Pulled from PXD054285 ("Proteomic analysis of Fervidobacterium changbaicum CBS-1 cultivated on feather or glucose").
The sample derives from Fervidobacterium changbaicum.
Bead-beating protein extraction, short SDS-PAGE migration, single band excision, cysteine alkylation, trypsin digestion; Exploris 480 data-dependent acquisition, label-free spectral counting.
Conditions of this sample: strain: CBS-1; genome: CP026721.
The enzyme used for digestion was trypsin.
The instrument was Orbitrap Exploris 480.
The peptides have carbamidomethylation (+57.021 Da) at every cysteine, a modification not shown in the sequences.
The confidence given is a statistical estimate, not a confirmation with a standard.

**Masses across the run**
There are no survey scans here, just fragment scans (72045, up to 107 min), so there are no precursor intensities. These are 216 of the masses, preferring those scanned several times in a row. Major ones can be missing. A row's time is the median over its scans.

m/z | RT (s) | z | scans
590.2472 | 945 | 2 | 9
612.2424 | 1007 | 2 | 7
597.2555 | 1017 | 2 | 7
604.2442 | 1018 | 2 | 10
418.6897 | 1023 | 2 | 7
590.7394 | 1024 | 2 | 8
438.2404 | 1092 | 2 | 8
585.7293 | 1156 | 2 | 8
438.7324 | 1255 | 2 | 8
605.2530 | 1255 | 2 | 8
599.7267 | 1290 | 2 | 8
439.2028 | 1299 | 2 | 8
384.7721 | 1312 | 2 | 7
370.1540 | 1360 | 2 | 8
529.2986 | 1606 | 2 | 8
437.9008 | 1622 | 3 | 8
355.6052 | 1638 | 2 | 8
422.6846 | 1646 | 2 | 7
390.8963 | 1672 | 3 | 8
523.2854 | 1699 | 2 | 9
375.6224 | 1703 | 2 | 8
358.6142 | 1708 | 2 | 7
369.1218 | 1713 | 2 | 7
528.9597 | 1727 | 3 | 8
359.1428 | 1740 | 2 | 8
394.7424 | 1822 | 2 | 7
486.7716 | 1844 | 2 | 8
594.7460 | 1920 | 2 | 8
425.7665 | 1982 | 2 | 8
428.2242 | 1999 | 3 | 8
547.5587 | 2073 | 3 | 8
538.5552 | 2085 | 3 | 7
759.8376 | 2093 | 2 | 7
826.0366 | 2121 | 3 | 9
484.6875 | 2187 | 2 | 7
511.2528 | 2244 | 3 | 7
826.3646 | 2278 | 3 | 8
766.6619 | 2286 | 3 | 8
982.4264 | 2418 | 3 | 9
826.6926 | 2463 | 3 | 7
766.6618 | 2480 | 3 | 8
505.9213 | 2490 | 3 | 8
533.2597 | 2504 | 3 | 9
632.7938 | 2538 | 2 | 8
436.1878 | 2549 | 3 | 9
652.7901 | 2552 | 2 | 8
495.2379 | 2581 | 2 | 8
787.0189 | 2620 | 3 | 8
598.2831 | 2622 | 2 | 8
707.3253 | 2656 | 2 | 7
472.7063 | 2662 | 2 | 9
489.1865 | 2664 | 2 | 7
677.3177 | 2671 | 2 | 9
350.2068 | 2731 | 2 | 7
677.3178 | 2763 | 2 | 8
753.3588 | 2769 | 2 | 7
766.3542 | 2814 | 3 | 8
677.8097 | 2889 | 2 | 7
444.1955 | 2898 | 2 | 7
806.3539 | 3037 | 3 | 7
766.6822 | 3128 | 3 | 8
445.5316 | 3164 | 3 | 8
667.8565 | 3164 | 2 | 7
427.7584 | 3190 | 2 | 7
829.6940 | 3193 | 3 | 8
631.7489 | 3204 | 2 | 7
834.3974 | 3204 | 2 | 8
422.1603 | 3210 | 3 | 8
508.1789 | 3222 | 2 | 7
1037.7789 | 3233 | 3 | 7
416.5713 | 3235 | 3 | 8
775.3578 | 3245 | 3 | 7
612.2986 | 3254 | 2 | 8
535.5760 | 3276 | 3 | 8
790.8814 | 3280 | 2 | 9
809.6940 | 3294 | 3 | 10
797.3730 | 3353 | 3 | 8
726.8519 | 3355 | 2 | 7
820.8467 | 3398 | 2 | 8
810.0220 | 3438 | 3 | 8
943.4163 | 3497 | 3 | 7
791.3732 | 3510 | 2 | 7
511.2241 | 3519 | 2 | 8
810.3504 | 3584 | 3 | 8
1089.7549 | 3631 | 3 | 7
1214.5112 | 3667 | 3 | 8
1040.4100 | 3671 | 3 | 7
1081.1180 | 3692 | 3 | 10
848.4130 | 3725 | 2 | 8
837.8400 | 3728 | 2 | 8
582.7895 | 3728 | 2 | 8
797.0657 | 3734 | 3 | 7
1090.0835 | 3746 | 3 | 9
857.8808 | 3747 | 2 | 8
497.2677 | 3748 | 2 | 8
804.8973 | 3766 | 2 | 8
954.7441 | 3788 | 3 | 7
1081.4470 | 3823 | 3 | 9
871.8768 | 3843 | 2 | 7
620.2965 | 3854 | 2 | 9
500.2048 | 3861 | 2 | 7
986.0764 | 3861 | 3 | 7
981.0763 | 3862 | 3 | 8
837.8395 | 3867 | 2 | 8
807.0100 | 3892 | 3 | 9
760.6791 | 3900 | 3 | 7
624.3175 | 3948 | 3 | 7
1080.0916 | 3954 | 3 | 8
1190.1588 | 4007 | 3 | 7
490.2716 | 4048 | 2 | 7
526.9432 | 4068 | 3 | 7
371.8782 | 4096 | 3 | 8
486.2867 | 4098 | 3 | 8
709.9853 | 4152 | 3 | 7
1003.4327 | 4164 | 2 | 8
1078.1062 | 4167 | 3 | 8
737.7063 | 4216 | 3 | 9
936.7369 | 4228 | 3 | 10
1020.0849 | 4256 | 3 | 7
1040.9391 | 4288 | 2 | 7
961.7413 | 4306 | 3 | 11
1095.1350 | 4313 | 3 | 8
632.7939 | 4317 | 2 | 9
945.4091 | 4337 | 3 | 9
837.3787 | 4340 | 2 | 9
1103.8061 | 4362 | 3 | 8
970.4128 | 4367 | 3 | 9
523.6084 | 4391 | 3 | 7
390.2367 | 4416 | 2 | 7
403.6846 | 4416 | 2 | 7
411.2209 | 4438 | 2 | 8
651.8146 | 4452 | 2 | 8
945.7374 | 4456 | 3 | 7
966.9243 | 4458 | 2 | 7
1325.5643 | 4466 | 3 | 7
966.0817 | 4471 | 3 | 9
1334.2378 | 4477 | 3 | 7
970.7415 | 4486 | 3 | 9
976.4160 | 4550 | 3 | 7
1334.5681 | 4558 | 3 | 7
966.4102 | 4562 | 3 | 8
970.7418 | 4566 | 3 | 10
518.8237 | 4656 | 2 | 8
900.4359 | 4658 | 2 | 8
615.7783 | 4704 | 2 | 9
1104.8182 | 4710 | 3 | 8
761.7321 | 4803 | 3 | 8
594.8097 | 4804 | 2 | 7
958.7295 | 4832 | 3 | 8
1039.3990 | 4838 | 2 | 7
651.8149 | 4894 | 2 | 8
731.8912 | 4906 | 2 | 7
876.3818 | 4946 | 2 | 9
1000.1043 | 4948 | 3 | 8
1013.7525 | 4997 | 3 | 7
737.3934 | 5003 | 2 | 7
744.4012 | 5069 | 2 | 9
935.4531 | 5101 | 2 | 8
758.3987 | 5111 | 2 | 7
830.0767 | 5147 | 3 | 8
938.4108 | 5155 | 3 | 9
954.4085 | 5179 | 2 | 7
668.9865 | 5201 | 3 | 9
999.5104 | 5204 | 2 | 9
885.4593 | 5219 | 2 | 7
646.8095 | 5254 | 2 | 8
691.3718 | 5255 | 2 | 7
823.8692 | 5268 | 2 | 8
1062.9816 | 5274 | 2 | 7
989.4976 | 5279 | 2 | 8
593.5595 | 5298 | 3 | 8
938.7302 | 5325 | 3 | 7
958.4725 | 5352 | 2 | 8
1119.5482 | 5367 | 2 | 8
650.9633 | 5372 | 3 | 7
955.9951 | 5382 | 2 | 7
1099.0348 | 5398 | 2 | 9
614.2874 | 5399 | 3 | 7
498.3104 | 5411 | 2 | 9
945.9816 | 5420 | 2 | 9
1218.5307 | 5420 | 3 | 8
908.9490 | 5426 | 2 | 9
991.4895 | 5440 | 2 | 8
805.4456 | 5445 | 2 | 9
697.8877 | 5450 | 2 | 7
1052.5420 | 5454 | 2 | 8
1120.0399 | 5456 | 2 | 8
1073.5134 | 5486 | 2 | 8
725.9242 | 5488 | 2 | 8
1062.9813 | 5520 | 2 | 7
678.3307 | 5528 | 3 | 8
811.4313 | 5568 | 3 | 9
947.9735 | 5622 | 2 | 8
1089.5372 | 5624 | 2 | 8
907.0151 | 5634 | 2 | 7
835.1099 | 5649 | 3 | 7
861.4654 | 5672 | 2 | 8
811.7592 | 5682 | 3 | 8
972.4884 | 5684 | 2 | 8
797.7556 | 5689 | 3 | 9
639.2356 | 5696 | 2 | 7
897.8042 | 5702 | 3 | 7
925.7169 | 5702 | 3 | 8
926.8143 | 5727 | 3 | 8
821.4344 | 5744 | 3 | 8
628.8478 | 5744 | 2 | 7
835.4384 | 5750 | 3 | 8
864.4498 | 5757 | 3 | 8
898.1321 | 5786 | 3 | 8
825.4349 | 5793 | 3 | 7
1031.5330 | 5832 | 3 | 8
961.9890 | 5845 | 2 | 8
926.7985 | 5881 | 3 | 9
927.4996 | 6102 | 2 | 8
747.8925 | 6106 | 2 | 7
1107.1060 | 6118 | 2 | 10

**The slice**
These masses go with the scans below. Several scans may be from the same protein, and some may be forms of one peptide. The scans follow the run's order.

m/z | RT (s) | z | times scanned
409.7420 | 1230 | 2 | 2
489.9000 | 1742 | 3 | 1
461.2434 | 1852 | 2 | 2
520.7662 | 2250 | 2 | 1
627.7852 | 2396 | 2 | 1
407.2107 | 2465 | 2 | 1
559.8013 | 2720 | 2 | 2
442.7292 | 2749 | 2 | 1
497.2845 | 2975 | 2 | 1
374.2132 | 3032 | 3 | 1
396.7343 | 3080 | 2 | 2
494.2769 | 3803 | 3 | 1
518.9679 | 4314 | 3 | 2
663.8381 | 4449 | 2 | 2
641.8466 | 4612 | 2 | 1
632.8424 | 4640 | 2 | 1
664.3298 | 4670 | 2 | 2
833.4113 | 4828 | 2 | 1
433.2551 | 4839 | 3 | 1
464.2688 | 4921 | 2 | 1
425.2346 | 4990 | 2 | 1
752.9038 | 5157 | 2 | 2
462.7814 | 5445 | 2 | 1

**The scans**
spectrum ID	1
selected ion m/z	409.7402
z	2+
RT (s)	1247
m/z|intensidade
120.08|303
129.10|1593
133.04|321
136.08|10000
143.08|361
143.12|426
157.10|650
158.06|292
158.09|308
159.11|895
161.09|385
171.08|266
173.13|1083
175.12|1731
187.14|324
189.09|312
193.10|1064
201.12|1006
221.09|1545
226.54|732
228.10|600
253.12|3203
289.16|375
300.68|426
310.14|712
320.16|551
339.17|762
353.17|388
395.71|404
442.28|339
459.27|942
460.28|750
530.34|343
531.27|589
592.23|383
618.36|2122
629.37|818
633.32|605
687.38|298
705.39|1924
Candidates:
* LSSATAIR	0.99
Source protein: tRNA(Met) cytidine acetate ligase (tmcAL, A0ABX5QT02)
Peak labels: 158.09 is y1-NH3, 173.13 is a2, 175.12 is y1, 201.12 is b2, 300.68 is y6-H2O++, 460.28 is y4, 618.36 is y6, 687.38 is y7-H2O, 705.39 is y7

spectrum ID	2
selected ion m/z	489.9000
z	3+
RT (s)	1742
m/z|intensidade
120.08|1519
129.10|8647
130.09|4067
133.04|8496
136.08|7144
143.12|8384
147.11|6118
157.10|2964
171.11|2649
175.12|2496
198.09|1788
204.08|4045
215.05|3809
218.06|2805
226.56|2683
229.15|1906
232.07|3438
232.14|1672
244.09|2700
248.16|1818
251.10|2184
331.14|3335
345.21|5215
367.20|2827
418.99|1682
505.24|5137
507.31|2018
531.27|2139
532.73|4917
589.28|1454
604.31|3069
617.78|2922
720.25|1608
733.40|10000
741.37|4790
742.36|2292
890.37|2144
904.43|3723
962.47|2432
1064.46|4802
Candidates:
* VGADYNDPEFKGR	0.99
Source protein: tRNA(Met) cytidine acetate ligase (tmcAL, A0ABX5QT02)
Peak labels: 120.08 is immonium F, 129.10 is a2, 136.08 is immonium Y, 157.10 is b2, 175.12 is y1, 232.14 is y2, 244.09 is internal GAD, 367.20 is y6++, 507.31 is y4, 733.40 is y6, 962.47 is y8
Probable co-eluting peptide: ACGICYHVCPTK (3+, m/z 489.22): 147.11 is y1, 232.07 is b2, 248.16 is y2, 345.21 is y3, 505.24 is y4, 604.31 is y5, 741.37 is y6, 904.43 is y7, 1064.46 is y8

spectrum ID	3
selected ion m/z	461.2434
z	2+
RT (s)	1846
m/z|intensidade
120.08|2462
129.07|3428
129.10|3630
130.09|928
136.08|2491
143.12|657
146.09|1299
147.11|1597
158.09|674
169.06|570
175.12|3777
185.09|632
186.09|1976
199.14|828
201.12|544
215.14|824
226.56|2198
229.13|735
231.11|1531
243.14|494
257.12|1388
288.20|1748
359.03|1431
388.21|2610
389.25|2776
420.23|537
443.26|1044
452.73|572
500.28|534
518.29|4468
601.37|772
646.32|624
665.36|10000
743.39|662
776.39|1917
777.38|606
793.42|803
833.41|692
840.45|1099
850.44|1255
Candidates:
* AGQFETIR	0.99
Source protein: tRNA(Met) cytidine acetate ligase (tmcAL, A0ABX5QT02)
Peak labels: 120.08 is immonium F, 129.07 is b2, 158.09 is y1-NH3, 175.12 is y1, 186.09 is internal GQ, 215.14 is internal TI, 229.13 is a3, 257.12 is b3, 288.20 is y2, 388.21 is y6-H2O++, 389.25 is y3, 452.73 is precursor-NH3++, 500.28 is y4-H2O, 518.29 is y4, 665.36 is y5, 776.39 is y6-NH3, 793.42 is y6, 833.41 is y7-NH3, 850.44 is y7

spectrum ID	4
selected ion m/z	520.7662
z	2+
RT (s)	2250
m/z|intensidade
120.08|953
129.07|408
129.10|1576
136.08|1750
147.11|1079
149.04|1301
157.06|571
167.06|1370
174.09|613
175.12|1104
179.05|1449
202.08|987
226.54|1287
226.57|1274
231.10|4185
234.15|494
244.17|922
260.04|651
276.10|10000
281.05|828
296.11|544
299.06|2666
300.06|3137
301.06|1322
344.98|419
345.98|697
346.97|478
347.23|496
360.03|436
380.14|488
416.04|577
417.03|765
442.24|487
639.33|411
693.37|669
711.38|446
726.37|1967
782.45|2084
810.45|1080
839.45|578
Candidates:
* NSISYELSK	0.99
Source protein: Lipopolysaccharide biosynthesis protein (CBS1_08490, A0ABX5QTD5)
Peak labels: 129.10 is y1-H2O, 136.08 is immonium Y, 147.11 is y1, 174.09 is a2, 202.08 is b2, 234.15 is y2, 347.23 is y3, 639.33 is y5, 726.37 is y6, 839.45 is y7

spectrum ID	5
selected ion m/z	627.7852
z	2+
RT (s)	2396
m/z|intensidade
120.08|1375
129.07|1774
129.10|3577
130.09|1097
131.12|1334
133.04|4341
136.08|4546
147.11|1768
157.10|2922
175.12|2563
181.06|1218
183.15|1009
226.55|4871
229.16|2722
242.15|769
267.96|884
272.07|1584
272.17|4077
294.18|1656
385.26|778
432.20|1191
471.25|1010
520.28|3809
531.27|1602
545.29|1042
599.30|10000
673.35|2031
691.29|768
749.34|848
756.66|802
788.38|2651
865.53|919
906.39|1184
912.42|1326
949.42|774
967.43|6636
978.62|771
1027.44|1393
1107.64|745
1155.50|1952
Compared with scan 2, the neutral mass is about 213.12 Da lighter. The peaks in common include scan 2's b2. Moved by the same mass: scan 2's y4 to 294.18 (y2 here), y6 to 520.28 (y4 here), y8 to 749.34 (y6 here).
Candidates:
* VGADYNDPEFK	0.99
Source protein: tRNA(Met) cytidine acetate ligase (tmcAL, A0ABX5QT02)
Peak labels: 120.08 is immonium F, 129.10 is a2, 130.09 is y1-NH3, 136.08 is immonium Y, 147.11 is y1, 157.10 is b2, 294.18 is y2, 520.28 is y4, 749.34 is y6, 912.42 is y7, 1027.44 is y8, 1155.50 is y10

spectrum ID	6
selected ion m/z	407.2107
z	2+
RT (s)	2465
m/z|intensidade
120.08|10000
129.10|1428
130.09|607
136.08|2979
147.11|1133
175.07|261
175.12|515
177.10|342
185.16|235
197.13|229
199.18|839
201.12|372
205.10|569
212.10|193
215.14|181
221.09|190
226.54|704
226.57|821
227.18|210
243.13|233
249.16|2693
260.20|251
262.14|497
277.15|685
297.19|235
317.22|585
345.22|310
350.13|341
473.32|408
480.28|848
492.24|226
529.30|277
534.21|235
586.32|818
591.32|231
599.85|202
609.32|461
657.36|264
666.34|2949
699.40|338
Candidates:
* FGEYGLK	0.99
Source protein: Large ribosomal subunit protein uL16 (rplP, A0ABX5QRI1)
Peak labels: 120.08 is immonium F, 129.10 is y1-H2O, 130.09 is y1-NH3, 136.08 is immonium Y, 147.11 is y1, 177.10 is a2, 205.10 is b2, 221.09 is internal YG, 260.20 is y2, 317.22 is y3, 350.13 is internal GEY, 480.28 is y4, 591.32 is y5-H2O, 609.32 is y5, 666.34 is y6

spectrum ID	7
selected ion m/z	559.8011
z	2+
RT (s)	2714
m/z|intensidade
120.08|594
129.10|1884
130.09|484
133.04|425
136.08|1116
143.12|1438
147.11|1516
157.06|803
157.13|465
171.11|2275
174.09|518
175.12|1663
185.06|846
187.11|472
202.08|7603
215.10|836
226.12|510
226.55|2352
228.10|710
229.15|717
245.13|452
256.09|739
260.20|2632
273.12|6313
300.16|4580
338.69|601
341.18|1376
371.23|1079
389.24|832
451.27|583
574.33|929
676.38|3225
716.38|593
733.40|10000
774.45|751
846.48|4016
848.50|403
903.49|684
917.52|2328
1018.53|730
Candidates:
* SNALGPQYLR	0.99
Source protein: tRNA(Met) cytidine acetate ligase (tmcAL, A0ABX5QT02)
Peak labels: 136.08 is immonium Y, 143.12 is internal LG-CO, 171.11 is internal LG, 174.09 is a2, 175.12 is y1, 185.06 is b2-NH3, 202.08 is b2, 226.12 is internal PQ, 245.13 is a3, 256.09 is b3-NH3, 273.12 is b3, 338.69 is y5++, 451.27 is y3, 676.38 is y5, 733.40 is y6, 846.48 is y7, 917.52 is y8

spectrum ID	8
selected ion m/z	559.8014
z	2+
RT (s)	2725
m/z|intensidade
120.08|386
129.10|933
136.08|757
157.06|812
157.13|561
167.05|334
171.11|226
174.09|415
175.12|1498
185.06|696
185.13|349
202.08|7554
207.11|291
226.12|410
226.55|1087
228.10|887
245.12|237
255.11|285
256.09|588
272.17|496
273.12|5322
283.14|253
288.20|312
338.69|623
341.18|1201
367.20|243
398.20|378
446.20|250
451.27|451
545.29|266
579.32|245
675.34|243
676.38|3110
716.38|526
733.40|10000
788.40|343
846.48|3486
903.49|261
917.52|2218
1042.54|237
The same precursor as scan 7 and at about the same time. Shared peaks include scan 7's b3, y1, y3, y5, y5++, y6, y7 and y8.
Candidates:
* SNALGPQYLR	0.99
Source protein: tRNA(Met) cytidine acetate ligase (tmcAL, A0ABX5QT02)
Peak labels: 136.08 is immonium Y, 157.13 is internal AL-CO, 171.11 is internal LG, 174.09 is a2, 175.12 is y1, 185.06 is b2-NH3, 185.13 is internal AL, 202.08 is b2, 226.12 is internal PQ, 245.12 is a3, 255.11 is b3-H2O, 256.09 is b3-NH3, 273.12 is b3, 283.14 is internal GPQ, 288.20 is y2, 338.69 is y5++, 367.20 is y6++, 446.20 is internal GPQY, 451.27 is y3, 579.32 is y4, 676.38 is y5, 716.38 is y6-NH3, 733.40 is y6, 846.48 is y7, 917.52 is y8

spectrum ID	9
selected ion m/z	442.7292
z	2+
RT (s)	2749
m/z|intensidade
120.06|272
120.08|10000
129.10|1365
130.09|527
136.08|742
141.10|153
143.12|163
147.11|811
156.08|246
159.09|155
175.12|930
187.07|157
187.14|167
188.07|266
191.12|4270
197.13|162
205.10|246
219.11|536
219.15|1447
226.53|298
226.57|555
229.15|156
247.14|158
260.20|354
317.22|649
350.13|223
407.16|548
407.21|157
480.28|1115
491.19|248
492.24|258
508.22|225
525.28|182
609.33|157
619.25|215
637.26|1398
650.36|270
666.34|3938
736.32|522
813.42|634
Relative to scan 6, the neutral mass is about 71.04 Da heavier. Recurring here: that scan's y1, y2, y3, y4, y5 and y6.
Candidates:
* AFGEYGLK	0.99
Source protein: Large ribosomal subunit protein uL16 (rplP, A0ABX5QRI1)
Peak labels: 120.08 is immonium F, 129.10 is y1-H2O, 130.09 is y1-NH3, 136.08 is immonium Y, 147.11 is y1, 187.07 is internal GE, 191.12 is a2, 205.10 is internal FG, 219.11 is b2, 260.20 is y2, 317.22 is y3, 350.13 is internal GEY, 407.16 is internal GEYG, 407.21 is y7++, 480.28 is y4, 609.33 is y5, 666.34 is y6, 813.42 is y7

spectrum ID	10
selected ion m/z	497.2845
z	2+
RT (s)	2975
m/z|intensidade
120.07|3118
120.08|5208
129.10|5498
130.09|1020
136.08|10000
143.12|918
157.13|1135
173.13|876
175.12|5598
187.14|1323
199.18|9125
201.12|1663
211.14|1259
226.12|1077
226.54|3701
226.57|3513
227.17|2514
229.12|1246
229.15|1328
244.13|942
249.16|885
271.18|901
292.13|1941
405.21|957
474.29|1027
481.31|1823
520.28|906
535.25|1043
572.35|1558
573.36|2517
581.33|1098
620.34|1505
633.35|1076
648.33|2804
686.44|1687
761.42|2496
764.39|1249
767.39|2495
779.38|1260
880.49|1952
Candidates:
* ILDKYQLT	0.85
* another sequence or form	0.15
Source protein: Lipopolysaccharide biosynthesis protein (CBS1_08490, A0ABX5QTD5)
Peak labels: 120.07 is y1, 136.08 is immonium Y, 199.18 is a2, 227.17 is b2, 405.21 is internal YQL, 520.28 is internal LDKY, 535.25 is internal DKYQ, 633.35 is b5, 761.42 is b6, 767.39 is y6, 880.49 is y7

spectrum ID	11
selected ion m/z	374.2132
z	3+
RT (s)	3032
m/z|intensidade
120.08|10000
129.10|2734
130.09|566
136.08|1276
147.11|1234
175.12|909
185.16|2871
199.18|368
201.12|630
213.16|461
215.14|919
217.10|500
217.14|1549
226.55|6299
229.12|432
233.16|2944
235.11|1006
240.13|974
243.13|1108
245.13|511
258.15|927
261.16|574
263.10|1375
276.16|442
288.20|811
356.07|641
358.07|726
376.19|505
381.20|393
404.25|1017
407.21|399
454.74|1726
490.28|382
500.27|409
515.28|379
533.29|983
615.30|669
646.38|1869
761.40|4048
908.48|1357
Candidates:
* VLFDLEKEK	0.99
Source protein: tRNA(Met) cytidine acetate ligase (tmcAL, A0ABX5QT02)
Peak labels: 120.08 is immonium F, 129.10 is y1-H2O, 130.09 is y1-NH3, 147.11 is y1, 185.16 is a2, 201.12 is internal DL-CO, 213.16 is b2, 215.14 is internal LE-CO, 229.12 is internal DL, 233.16 is internal LF-CO, 235.11 is internal FD-CO, 243.13 is internal LE, 258.15 is y2-H2O, 261.16 is internal LF, 263.10 is internal FD, 276.16 is y2, 376.19 is internal LFD, 381.20 is y6++, 404.25 is y3, 454.74 is y7++, 500.27 is internal LEKE, 515.28 is y4-H2O, 533.29 is y4, 646.38 is y5, 761.40 is y6, 908.48 is y7

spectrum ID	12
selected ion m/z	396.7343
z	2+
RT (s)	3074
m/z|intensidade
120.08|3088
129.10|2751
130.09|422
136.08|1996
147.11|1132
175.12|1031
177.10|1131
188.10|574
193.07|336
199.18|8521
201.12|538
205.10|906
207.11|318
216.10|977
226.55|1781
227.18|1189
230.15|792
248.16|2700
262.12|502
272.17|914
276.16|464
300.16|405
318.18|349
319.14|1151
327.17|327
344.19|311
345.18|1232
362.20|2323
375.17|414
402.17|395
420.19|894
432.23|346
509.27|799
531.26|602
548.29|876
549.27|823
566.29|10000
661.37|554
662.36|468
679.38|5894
Candidates:
* ILGFNTK	0.99
Source protein: tRNA(Met) cytidine acetate ligase (tmcAL, A0ABX5QT02)
Peak labels: 120.08 is immonium F, 129.10 is y1-H2O, 130.09 is y1-NH3, 147.11 is y1, 177.10 is internal GF-CO, 188.10 is internal NT-CO, 199.18 is a2, 205.10 is internal GF, 216.10 is internal NT, 227.18 is b2, 230.15 is y2-H2O, 248.16 is y2, 262.12 is internal FN, 318.18 is internal LGF, 319.14 is internal GFN, 344.19 is y3-H2O, 345.18 is y3-NH3, 362.20 is y3, 420.19 is internal GFNT, 432.23 is internal LGFN, 509.27 is y4, 548.29 is y5-H2O, 549.27 is y5-NH3, 566.29 is y5, 661.37 is y6-H2O, 679.38 is y6

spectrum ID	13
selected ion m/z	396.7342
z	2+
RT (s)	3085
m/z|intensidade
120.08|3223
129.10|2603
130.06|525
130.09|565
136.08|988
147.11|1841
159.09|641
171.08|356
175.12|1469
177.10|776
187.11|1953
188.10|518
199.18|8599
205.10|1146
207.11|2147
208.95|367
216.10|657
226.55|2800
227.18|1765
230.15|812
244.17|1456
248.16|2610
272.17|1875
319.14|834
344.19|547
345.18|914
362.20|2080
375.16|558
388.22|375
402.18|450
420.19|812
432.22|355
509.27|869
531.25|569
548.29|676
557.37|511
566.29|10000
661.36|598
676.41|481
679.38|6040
The same precursor as scan 12 and at about the same time. The peaks in common include scan 12's b2, y1, y2, y3, y4, y5 and y6.
Candidates:
* ILGFNTK	0.99
Source protein: tRNA(Met) cytidine acetate ligase (tmcAL, A0ABX5QT02)
Peak labels: 120.08 is immonium F, 129.10 is y1-H2O, 130.09 is y1-NH3, 147.11 is y1, 177.10 is internal GF-CO, 188.10 is internal NT-CO, 199.18 is a2, 205.10 is internal GF, 216.10 is internal NT, 227.18 is b2, 230.15 is y2-H2O, 248.16 is y2, 319.14 is internal GFN, 344.19 is y3-H2O, 345.18 is y3-NH3, 362.20 is y3, 388.22 is precursor-NH3++, 420.19 is internal GFNT, 432.22 is internal LGFN, 509.27 is y4, 548.29 is y5-H2O, 566.29 is y5, 661.36 is y6-H2O, 679.38 is y6

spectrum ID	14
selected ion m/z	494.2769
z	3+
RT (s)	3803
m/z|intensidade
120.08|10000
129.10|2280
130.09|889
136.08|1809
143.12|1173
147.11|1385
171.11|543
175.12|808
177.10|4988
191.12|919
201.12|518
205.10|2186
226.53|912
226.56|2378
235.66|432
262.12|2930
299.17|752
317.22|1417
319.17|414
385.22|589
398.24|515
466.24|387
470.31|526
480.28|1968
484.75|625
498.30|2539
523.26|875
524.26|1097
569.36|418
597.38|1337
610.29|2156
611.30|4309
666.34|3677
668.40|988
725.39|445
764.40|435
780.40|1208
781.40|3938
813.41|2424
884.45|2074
Relative to scan 9, the neutral mass is about 596.37 Da heavier. Recurring here: that scan's y1, y3, y4, y6 and y7.
Candidates:
* AKGGALVAFGEYGLK	0.99
Source protein: Large ribosomal subunit protein uL16 (rplP, A0ABX5QRI1)
Peak labels: 120.08 is b3-H2O++, 129.10 is y1-H2O, 130.09 is y1-NH3, 136.08 is immonium Y, 143.12 is internal VA-CO, 147.11 is y1, 171.11 is internal VA, 177.10 is internal FG-CO, 205.10 is internal FG, 299.17 is internal GGAL, 317.22 is y3, 385.22 is b5, 470.31 is a6, 480.28 is y4, 498.30 is b6, 597.38 is b7, 666.34 is y6, 813.41 is y7, 884.45 is y8

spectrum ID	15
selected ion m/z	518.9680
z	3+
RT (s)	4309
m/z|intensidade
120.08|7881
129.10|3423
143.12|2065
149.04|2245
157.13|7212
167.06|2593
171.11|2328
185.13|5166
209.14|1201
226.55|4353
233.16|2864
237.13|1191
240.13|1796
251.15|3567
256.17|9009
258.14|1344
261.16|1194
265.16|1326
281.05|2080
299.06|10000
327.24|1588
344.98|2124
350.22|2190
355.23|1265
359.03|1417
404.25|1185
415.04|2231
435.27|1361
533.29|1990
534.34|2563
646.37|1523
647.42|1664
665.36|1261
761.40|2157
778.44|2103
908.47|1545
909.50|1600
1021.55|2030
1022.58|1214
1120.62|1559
Relative to scan 11, the neutral mass is about 434.26 Da heavier. The peaks in common include scan 11's y3, y4, y5, y6 and y7. Shifted by that mass: that scan's b2 to 647.42 (b6 here).
Candidates:
* AILHVLFDLEKEK	0.99
Source protein: tRNA(Met) cytidine acetate ligase (tmcAL, A0ABX5QT02)
Peak labels: 120.08 is immonium F, 129.10 is y1-H2O, 157.13 is a2, 185.13 is b2, 258.14 is y2-H2O, 350.22 is internal LHV, 404.25 is y3, 435.27 is b4, 533.29 is y4, 534.34 is b5, 646.37 is y5, 647.42 is b6, 761.40 is y6, 908.47 is y7, 1021.55 is y8, 1120.62 is y9

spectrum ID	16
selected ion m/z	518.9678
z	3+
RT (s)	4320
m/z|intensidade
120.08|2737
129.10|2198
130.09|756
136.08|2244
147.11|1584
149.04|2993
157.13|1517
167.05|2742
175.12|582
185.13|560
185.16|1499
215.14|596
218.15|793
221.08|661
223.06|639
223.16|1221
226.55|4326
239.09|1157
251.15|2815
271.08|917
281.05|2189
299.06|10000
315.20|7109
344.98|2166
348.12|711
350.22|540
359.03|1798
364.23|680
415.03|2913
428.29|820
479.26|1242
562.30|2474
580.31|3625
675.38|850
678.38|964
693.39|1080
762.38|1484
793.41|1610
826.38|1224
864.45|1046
Candidates:
* AILHVLFDLEKEK	0.60
* another sequence or form	0.40
Source protein: tRNA(Met) cytidine acetate ligase (tmcAL, A0ABX5QT02), if the peptide is right
Peak labels: 120.08 is immonium F, 129.10 is y1-H2O, 130.09 is y1-NH3, 147.11 is y1, 157.13 is a2, 185.13 is b2
Probable co-eluting peptide: HLLDTIADSYIPAK (3+, m/z 519.62): 218.15 is y2, 251.15 is b2, 315.20 is y3, 364.23 is b3, 428.29 is y4, 479.26 is b4, 580.31 is b5, 678.38 is y6, 693.39 is b6, 793.41 is y7, 864.45 is y8

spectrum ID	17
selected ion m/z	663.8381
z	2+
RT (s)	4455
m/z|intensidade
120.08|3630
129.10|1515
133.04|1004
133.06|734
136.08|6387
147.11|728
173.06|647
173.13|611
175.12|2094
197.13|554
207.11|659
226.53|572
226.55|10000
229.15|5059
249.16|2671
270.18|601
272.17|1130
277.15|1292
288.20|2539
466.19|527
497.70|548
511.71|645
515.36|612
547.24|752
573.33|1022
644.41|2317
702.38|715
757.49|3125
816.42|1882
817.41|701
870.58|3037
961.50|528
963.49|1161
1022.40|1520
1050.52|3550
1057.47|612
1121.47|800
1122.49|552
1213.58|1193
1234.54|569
Candidates:
* IYSFNEGLDLR	0.99
Source protein: tRNA(Met) cytidine acetate ligase (tmcAL, A0ABX5QT02)
Peak labels: 120.08 is immonium F, 136.08 is immonium Y, 175.12 is y1, 249.16 is a2, 277.15 is b2, 288.20 is y2, 573.33 is y5, 702.38 is y6, 816.42 is y7, 963.49 is y8, 1050.52 is y9, 1213.58 is y10
Probable co-eluting peptide: SM[+15.9949]DDRIGCAVIIEVLKR (3+, m/z 664.35): 515.36 is y4, 644.41 is y5, 757.49 is y6, 870.58 is y7, 1022.40 is b9, 1121.47 is b10

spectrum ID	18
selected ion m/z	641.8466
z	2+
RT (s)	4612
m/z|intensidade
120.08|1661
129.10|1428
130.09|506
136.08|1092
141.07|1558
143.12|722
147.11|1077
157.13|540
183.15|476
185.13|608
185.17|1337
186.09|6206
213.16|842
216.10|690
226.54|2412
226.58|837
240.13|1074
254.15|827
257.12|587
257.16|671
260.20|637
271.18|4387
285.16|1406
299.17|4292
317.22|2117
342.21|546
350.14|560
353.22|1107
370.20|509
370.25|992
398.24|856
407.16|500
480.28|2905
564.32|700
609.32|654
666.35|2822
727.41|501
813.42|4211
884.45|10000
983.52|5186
Candidates:
* GGALVAFGEYGLK via the M+1 peak	0.99
Source protein: Large ribosomal subunit protein uL16 (rplP, A0ABX5QRI1)
Peak labels: 120.08 is immonium F, 129.10 is y1-H2O, 130.09 is y1-NH3, 136.08 is immonium Y, 147.11 is y1, 157.13 is internal AL-CO, 185.13 is internal AL, 185.17 is internal LV-CO, 186.09 is b3, 213.16 is internal LV, 260.20 is y2, 271.18 is a4, 299.17 is b4, 317.22 is y3, 350.14 is internal GEY, 370.25 is a5, 398.24 is b5, 407.16 is internal GEYG, 480.28 is y4, 609.32 is y5, 666.35 is y6, 813.42 is y7, 884.45 is y8, 983.52 is y9

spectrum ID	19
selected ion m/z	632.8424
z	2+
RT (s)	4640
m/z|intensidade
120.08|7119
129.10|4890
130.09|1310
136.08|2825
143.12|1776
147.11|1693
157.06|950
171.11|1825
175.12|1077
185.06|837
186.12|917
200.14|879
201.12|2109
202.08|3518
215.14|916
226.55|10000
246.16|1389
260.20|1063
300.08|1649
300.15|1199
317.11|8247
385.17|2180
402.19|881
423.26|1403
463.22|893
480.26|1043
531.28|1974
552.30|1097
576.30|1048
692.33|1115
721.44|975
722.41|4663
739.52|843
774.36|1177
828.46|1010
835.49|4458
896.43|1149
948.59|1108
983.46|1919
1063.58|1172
Candidates:
* SNDILGIEYIK	0.99
Source protein: tRNA(Met) cytidine acetate ligase (tmcAL, A0ABX5QT02)
Peak labels: 129.10 is y1-H2O, 130.09 is y1-NH3, 136.08 is immonium Y, 143.12 is internal LG-CO, 147.11 is y1, 171.11 is internal LG, 185.06 is b2-NH3, 202.08 is b2, 260.20 is y2, 300.08 is b3-NH3, 300.15 is internal GIE, 317.11 is b3, 423.26 is y3, 463.22 is internal GIEY, 552.30 is y4, 722.41 is y6, 835.49 is y7, 948.59 is y8

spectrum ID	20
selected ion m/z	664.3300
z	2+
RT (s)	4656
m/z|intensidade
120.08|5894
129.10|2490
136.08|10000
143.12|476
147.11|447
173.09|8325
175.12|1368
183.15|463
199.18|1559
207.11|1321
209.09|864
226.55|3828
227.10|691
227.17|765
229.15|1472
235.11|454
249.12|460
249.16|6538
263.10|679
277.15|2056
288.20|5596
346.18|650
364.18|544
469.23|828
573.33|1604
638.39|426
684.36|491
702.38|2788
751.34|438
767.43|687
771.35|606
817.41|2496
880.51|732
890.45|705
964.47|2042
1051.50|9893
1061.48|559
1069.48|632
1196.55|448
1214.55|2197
Compared with scan 17, the neutral mass is about 0.98 Da heavier. The peaks in common include that scan's b2, y1, y2, y5 and y6. Moved by the same mass: scan 17's y7 to 817.41, y8 to 964.47, y9 to 1051.50, y10 to 1214.55.
Candidates:
* IYSFN[+0.9840]EGLDLR	0.99
Source protein: tRNA(Met) cytidine acetate ligase (tmcAL, A0ABX5QT02)
Peak labels: 120.08 is immonium F, 136.08 is immonium Y, 175.12 is y1, 249.16 is a2, 263.10 is internal FN[+0.9840], 277.15 is b2, 288.20 is y2, 346.18 is b3-H2O, 364.18 is b3, 573.33 is y5, 684.36 is y6-H2O, 702.38 is y6, 817.41 is y7, 964.47 is y8, 1051.50 is y9, 1196.55 is y10-H2O, 1214.55 is y10

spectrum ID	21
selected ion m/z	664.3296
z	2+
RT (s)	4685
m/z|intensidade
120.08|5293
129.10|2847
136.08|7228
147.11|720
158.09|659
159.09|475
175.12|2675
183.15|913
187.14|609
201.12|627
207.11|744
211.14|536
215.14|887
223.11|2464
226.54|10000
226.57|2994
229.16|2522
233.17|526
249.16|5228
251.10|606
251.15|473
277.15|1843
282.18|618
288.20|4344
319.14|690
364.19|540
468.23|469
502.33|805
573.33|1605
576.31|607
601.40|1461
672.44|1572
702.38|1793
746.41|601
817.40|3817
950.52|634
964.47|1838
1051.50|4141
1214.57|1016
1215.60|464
The same precursor as scan 20 and at about the same time. Shared peaks include scan 20's y1, y2, y5, y6, y7, y8, y9 and y10.
Candidates:
* IYSFN[+0.9840]EGLDLR	0.99
Source protein: tRNA(Met) cytidine acetate ligase (tmcAL, A0ABX5QT02)
Peak labels: 120.08 is immonium F, 136.08 is immonium Y, 158.09 is y1-NH3, 175.12 is y1, 223.11 is internal YS-CO, 249.16 is a2, 251.10 is internal YS, 277.15 is b2, 288.20 is y2, 364.19 is b3, 573.33 is y5, 702.38 is y6, 817.40 is y7, 964.47 is y8, 1051.50 is y9, 1214.57 is y10

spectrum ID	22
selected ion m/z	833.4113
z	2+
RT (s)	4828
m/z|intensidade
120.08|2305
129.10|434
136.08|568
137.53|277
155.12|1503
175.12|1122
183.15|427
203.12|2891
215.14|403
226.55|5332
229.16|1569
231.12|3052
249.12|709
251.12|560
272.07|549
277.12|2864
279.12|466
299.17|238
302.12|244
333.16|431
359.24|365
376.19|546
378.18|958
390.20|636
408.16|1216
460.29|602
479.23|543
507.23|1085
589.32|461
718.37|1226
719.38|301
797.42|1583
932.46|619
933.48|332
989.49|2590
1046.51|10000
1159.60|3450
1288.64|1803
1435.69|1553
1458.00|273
Candidates:
* VMFEIGGVDEETAIR	0.99
Source protein: Large ribosomal subunit protein uL16 (rplP, A0ABX5QRI1)
Peak labels: 120.08 is immonium F, 175.12 is y1, 203.12 is a2, 231.12 is b2, 249.12 is internal FE-CO, 251.12 is internal MF-CO, 277.12 is internal FE, 279.12 is internal MF, 359.24 is y3, 378.18 is b3, 390.20 is internal FEI, 408.16 is internal MFE, 460.29 is y4, 479.23 is a4, 507.23 is b4, 718.37 is y6, 932.46 is y8, 989.49 is y9, 1046.51 is y10, 1159.60 is y11, 1288.64 is y12, 1435.69 is y13

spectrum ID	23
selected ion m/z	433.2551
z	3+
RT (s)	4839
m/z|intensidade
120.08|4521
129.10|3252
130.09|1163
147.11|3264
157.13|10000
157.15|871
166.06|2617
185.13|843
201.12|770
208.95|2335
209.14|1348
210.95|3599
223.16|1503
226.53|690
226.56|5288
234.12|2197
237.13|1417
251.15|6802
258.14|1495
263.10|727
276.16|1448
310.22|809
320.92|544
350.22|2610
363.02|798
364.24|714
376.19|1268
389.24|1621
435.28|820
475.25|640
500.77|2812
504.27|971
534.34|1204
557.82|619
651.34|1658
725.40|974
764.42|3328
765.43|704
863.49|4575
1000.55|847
Relative to scan 15, this peptide measures about 257.14 Da lighter. Recurring here: that scan's b2, b4 and b5. Shifted by that mass: scan 15's y3 to 147.11 (y1 here), y4 to 276.16 (y2 here), y5 to 389.24 (y3 here), y6 to 504.27 (y4 here), y7 to 651.34 (y5 here).
Candidates:
* AILHVLFDLEK	0.99
Source protein: tRNA(Met) cytidine acetate ligase (tmcAL, A0ABX5QT02)
Peak labels: 120.08 is immonium F, 129.10 is y1-H2O, 130.09 is y1-NH3, 147.11 is y1, 157.13 is a2, 185.13 is b2, 209.14 is internal HV-CO, 223.16 is internal LH-CO, 237.13 is internal HV, 251.15 is internal LH, 258.14 is y2-H2O, 263.10 is internal FD, 276.16 is y2, 350.22 is internal LHV, 364.24 is internal ILH, 376.19 is internal LFD, 389.24 is y3, 435.28 is b4, 475.25 is internal VLFD, 500.77 is y8++, 504.27 is y4, 534.34 is b5, 651.34 is y5, 764.42 is y6, 863.49 is y7, 1000.55 is y8

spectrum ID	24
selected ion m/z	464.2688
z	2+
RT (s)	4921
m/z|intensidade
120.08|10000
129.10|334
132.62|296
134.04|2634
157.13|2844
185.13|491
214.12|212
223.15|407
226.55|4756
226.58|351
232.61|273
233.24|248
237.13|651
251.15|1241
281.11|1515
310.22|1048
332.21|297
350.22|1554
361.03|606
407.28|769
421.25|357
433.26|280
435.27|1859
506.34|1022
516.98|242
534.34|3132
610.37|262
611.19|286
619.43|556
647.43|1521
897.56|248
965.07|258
Compared with scan 23, this peptide measures about 370.22 Da lighter. Recurring here: scan 23's b2, b4 and b5. Moved by the same mass: that scan's y4 to 134.04 (y1 here), y5 to 281.11 (y2 here).
Candidates:
* AILHVLFD	0.98
Source protein: tRNA(Met) cytidine acetate ligase (tmcAL, A0ABX5QT02)
Peak labels: 120.08 is immonium F, 134.04 is y1, 157.13 is a2, 185.13 is b2, 223.15 is internal LH-CO, 237.13 is internal HV, 251.15 is internal LH, 281.11 is y2, 350.22 is internal LHV, 407.28 is a4, 435.27 is b4, 506.34 is a5, 534.34 is b5, 619.43 is a6, 647.43 is b6

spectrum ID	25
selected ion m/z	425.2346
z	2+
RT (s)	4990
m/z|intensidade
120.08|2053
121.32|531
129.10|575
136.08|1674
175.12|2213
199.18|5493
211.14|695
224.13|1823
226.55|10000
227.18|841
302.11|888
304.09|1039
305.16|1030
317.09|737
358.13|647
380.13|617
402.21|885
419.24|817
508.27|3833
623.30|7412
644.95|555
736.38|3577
Candidates: unknown

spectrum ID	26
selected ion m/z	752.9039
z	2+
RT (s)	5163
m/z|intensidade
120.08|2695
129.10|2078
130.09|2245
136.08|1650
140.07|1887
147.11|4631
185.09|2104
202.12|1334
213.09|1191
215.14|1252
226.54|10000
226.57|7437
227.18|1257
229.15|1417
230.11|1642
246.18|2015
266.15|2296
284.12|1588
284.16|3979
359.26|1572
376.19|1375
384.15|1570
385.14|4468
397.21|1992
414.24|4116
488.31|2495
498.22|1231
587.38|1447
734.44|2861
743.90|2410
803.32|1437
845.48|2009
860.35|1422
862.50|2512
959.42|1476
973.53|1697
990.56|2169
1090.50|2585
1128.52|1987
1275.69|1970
Candidates:
* QTGDLQQFVELVK	0.99
Source protein: tRNA(Met) cytidine acetate ligase (tmcAL, A0ABX5QT02)
Peak labels: 120.08 is immonium F, 129.10 is y1-H2O, 130.09 is y1-NH3, 147.11 is y1, 202.12 is a2, 213.09 is b2-NH3, 229.15 is y2-NH3, 230.11 is b2, 246.18 is y2, 359.26 is y3, 376.19 is internal FVE, 384.15 is b4-H2O, 385.14 is b4-NH3, 488.31 is y4, 498.22 is b5-NH3, 587.38 is y5, 734.44 is y6, 743.90 is precursor-H2O++, 845.48 is y7-NH3, 862.50 is y7, 973.53 is y8-NH3, 990.56 is y8, 1128.52 is b10-H2O, 1275.69 is y11

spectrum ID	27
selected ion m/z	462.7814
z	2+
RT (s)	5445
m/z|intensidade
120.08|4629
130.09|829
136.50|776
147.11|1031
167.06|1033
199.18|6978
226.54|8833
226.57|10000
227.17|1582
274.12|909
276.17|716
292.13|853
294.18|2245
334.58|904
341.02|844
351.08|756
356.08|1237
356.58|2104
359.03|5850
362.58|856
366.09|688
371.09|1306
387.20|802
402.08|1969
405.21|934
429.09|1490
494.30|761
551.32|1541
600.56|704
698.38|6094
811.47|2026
Candidates:
* LLFGSLFK	0.99
Source protein: Lipopolysaccharide biosynthesis protein (CBS1_08490, A0ABX5QTD5)
Peak labels: 120.08 is immonium F, 130.09 is y1-NH3, 147.11 is y1, 199.18 is a2, 227.17 is b2, 274.12 is internal FGS-H2O, 276.17 is y2-H2O, 292.13 is internal FGS, 294.18 is y2, 405.21 is internal LFGS, 494.30 is y4, 551.32 is y5, 698.38 is y6, 811.47 is y7

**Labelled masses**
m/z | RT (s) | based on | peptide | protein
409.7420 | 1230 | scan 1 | LSSATAIR | tmcAL
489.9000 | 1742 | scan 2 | VGADYNDPEFKGR | tmcAL
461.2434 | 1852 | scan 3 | AGQFETIR | tmcAL
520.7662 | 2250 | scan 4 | NSISYELSK | Lipopolysaccharide biosynthesis protein (A0ABX5QTD5)
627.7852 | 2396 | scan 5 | VGADYNDPEFK | tmcAL
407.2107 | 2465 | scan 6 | FGEYGLK | rplP
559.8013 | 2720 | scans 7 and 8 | SNALGPQYLR | tmcAL
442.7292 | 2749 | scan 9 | AFGEYGLK | rplP
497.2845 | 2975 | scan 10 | ILDKYQLT | Lipopolysaccharide biosynthesis protein (A0ABX5QTD5)
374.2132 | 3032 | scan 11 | VLFDLEKEK | tmcAL
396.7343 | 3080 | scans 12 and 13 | ILGFNTK | tmcAL
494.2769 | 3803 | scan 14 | AKGGALVAFGEYGLK | rplP
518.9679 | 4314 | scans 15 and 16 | AILHVLFDLEKEK | tmcAL
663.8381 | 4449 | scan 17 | IYSFNEGLDLR | tmcAL
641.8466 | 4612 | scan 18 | GGALVAFGEYGLK via the M+1 peak | rplP
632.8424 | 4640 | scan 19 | SNDILGIEYIK | tmcAL
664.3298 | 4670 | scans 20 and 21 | IYSFN[+0.9840]EGLDLR | tmcAL
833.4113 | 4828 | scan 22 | VMFEIGGVDEETAIR | rplP
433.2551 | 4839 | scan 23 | AILHVLFDLEK | tmcAL
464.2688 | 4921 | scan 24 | AILHVLFD | tmcAL
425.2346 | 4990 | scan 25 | no label | -
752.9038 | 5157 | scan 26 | QTGDLQQFVELVK | tmcAL
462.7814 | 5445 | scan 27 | LLFGSLFK | Lipopolysaccharide biosynthesis protein (A0ABX5QTD5)

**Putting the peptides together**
- Scans 1, 2, 3, 5, 7, 8, 11, 12, 13, 15, 17, 19, 20, 21, 23, 24 and 26: 13 peptides of tRNA(Met) cytidine acetate ligase (tmcAL, A0ABX5QT02). These scans cover residues 161-171, 188-208, 213-220, 265-275, 282-294, 306-318 and 322-338 of its 423 residues. Scan 16 may belong here too.
- Scans 4, 10 and 27: 3 peptides of Lipopolysaccharide biosynthesis protein (CBS1_08490, A0ABX5QTD5). These scans cover residues 467-474, 533-541 and 656-663 of its 673 residues.
- Scans 6, 9, 14, 18 and 22: 5 peptides of Large ribosomal subunit protein uL16 (rplP, A0ABX5QRI1). These scans cover residues 21-35 and 102-116 of its 142 residues.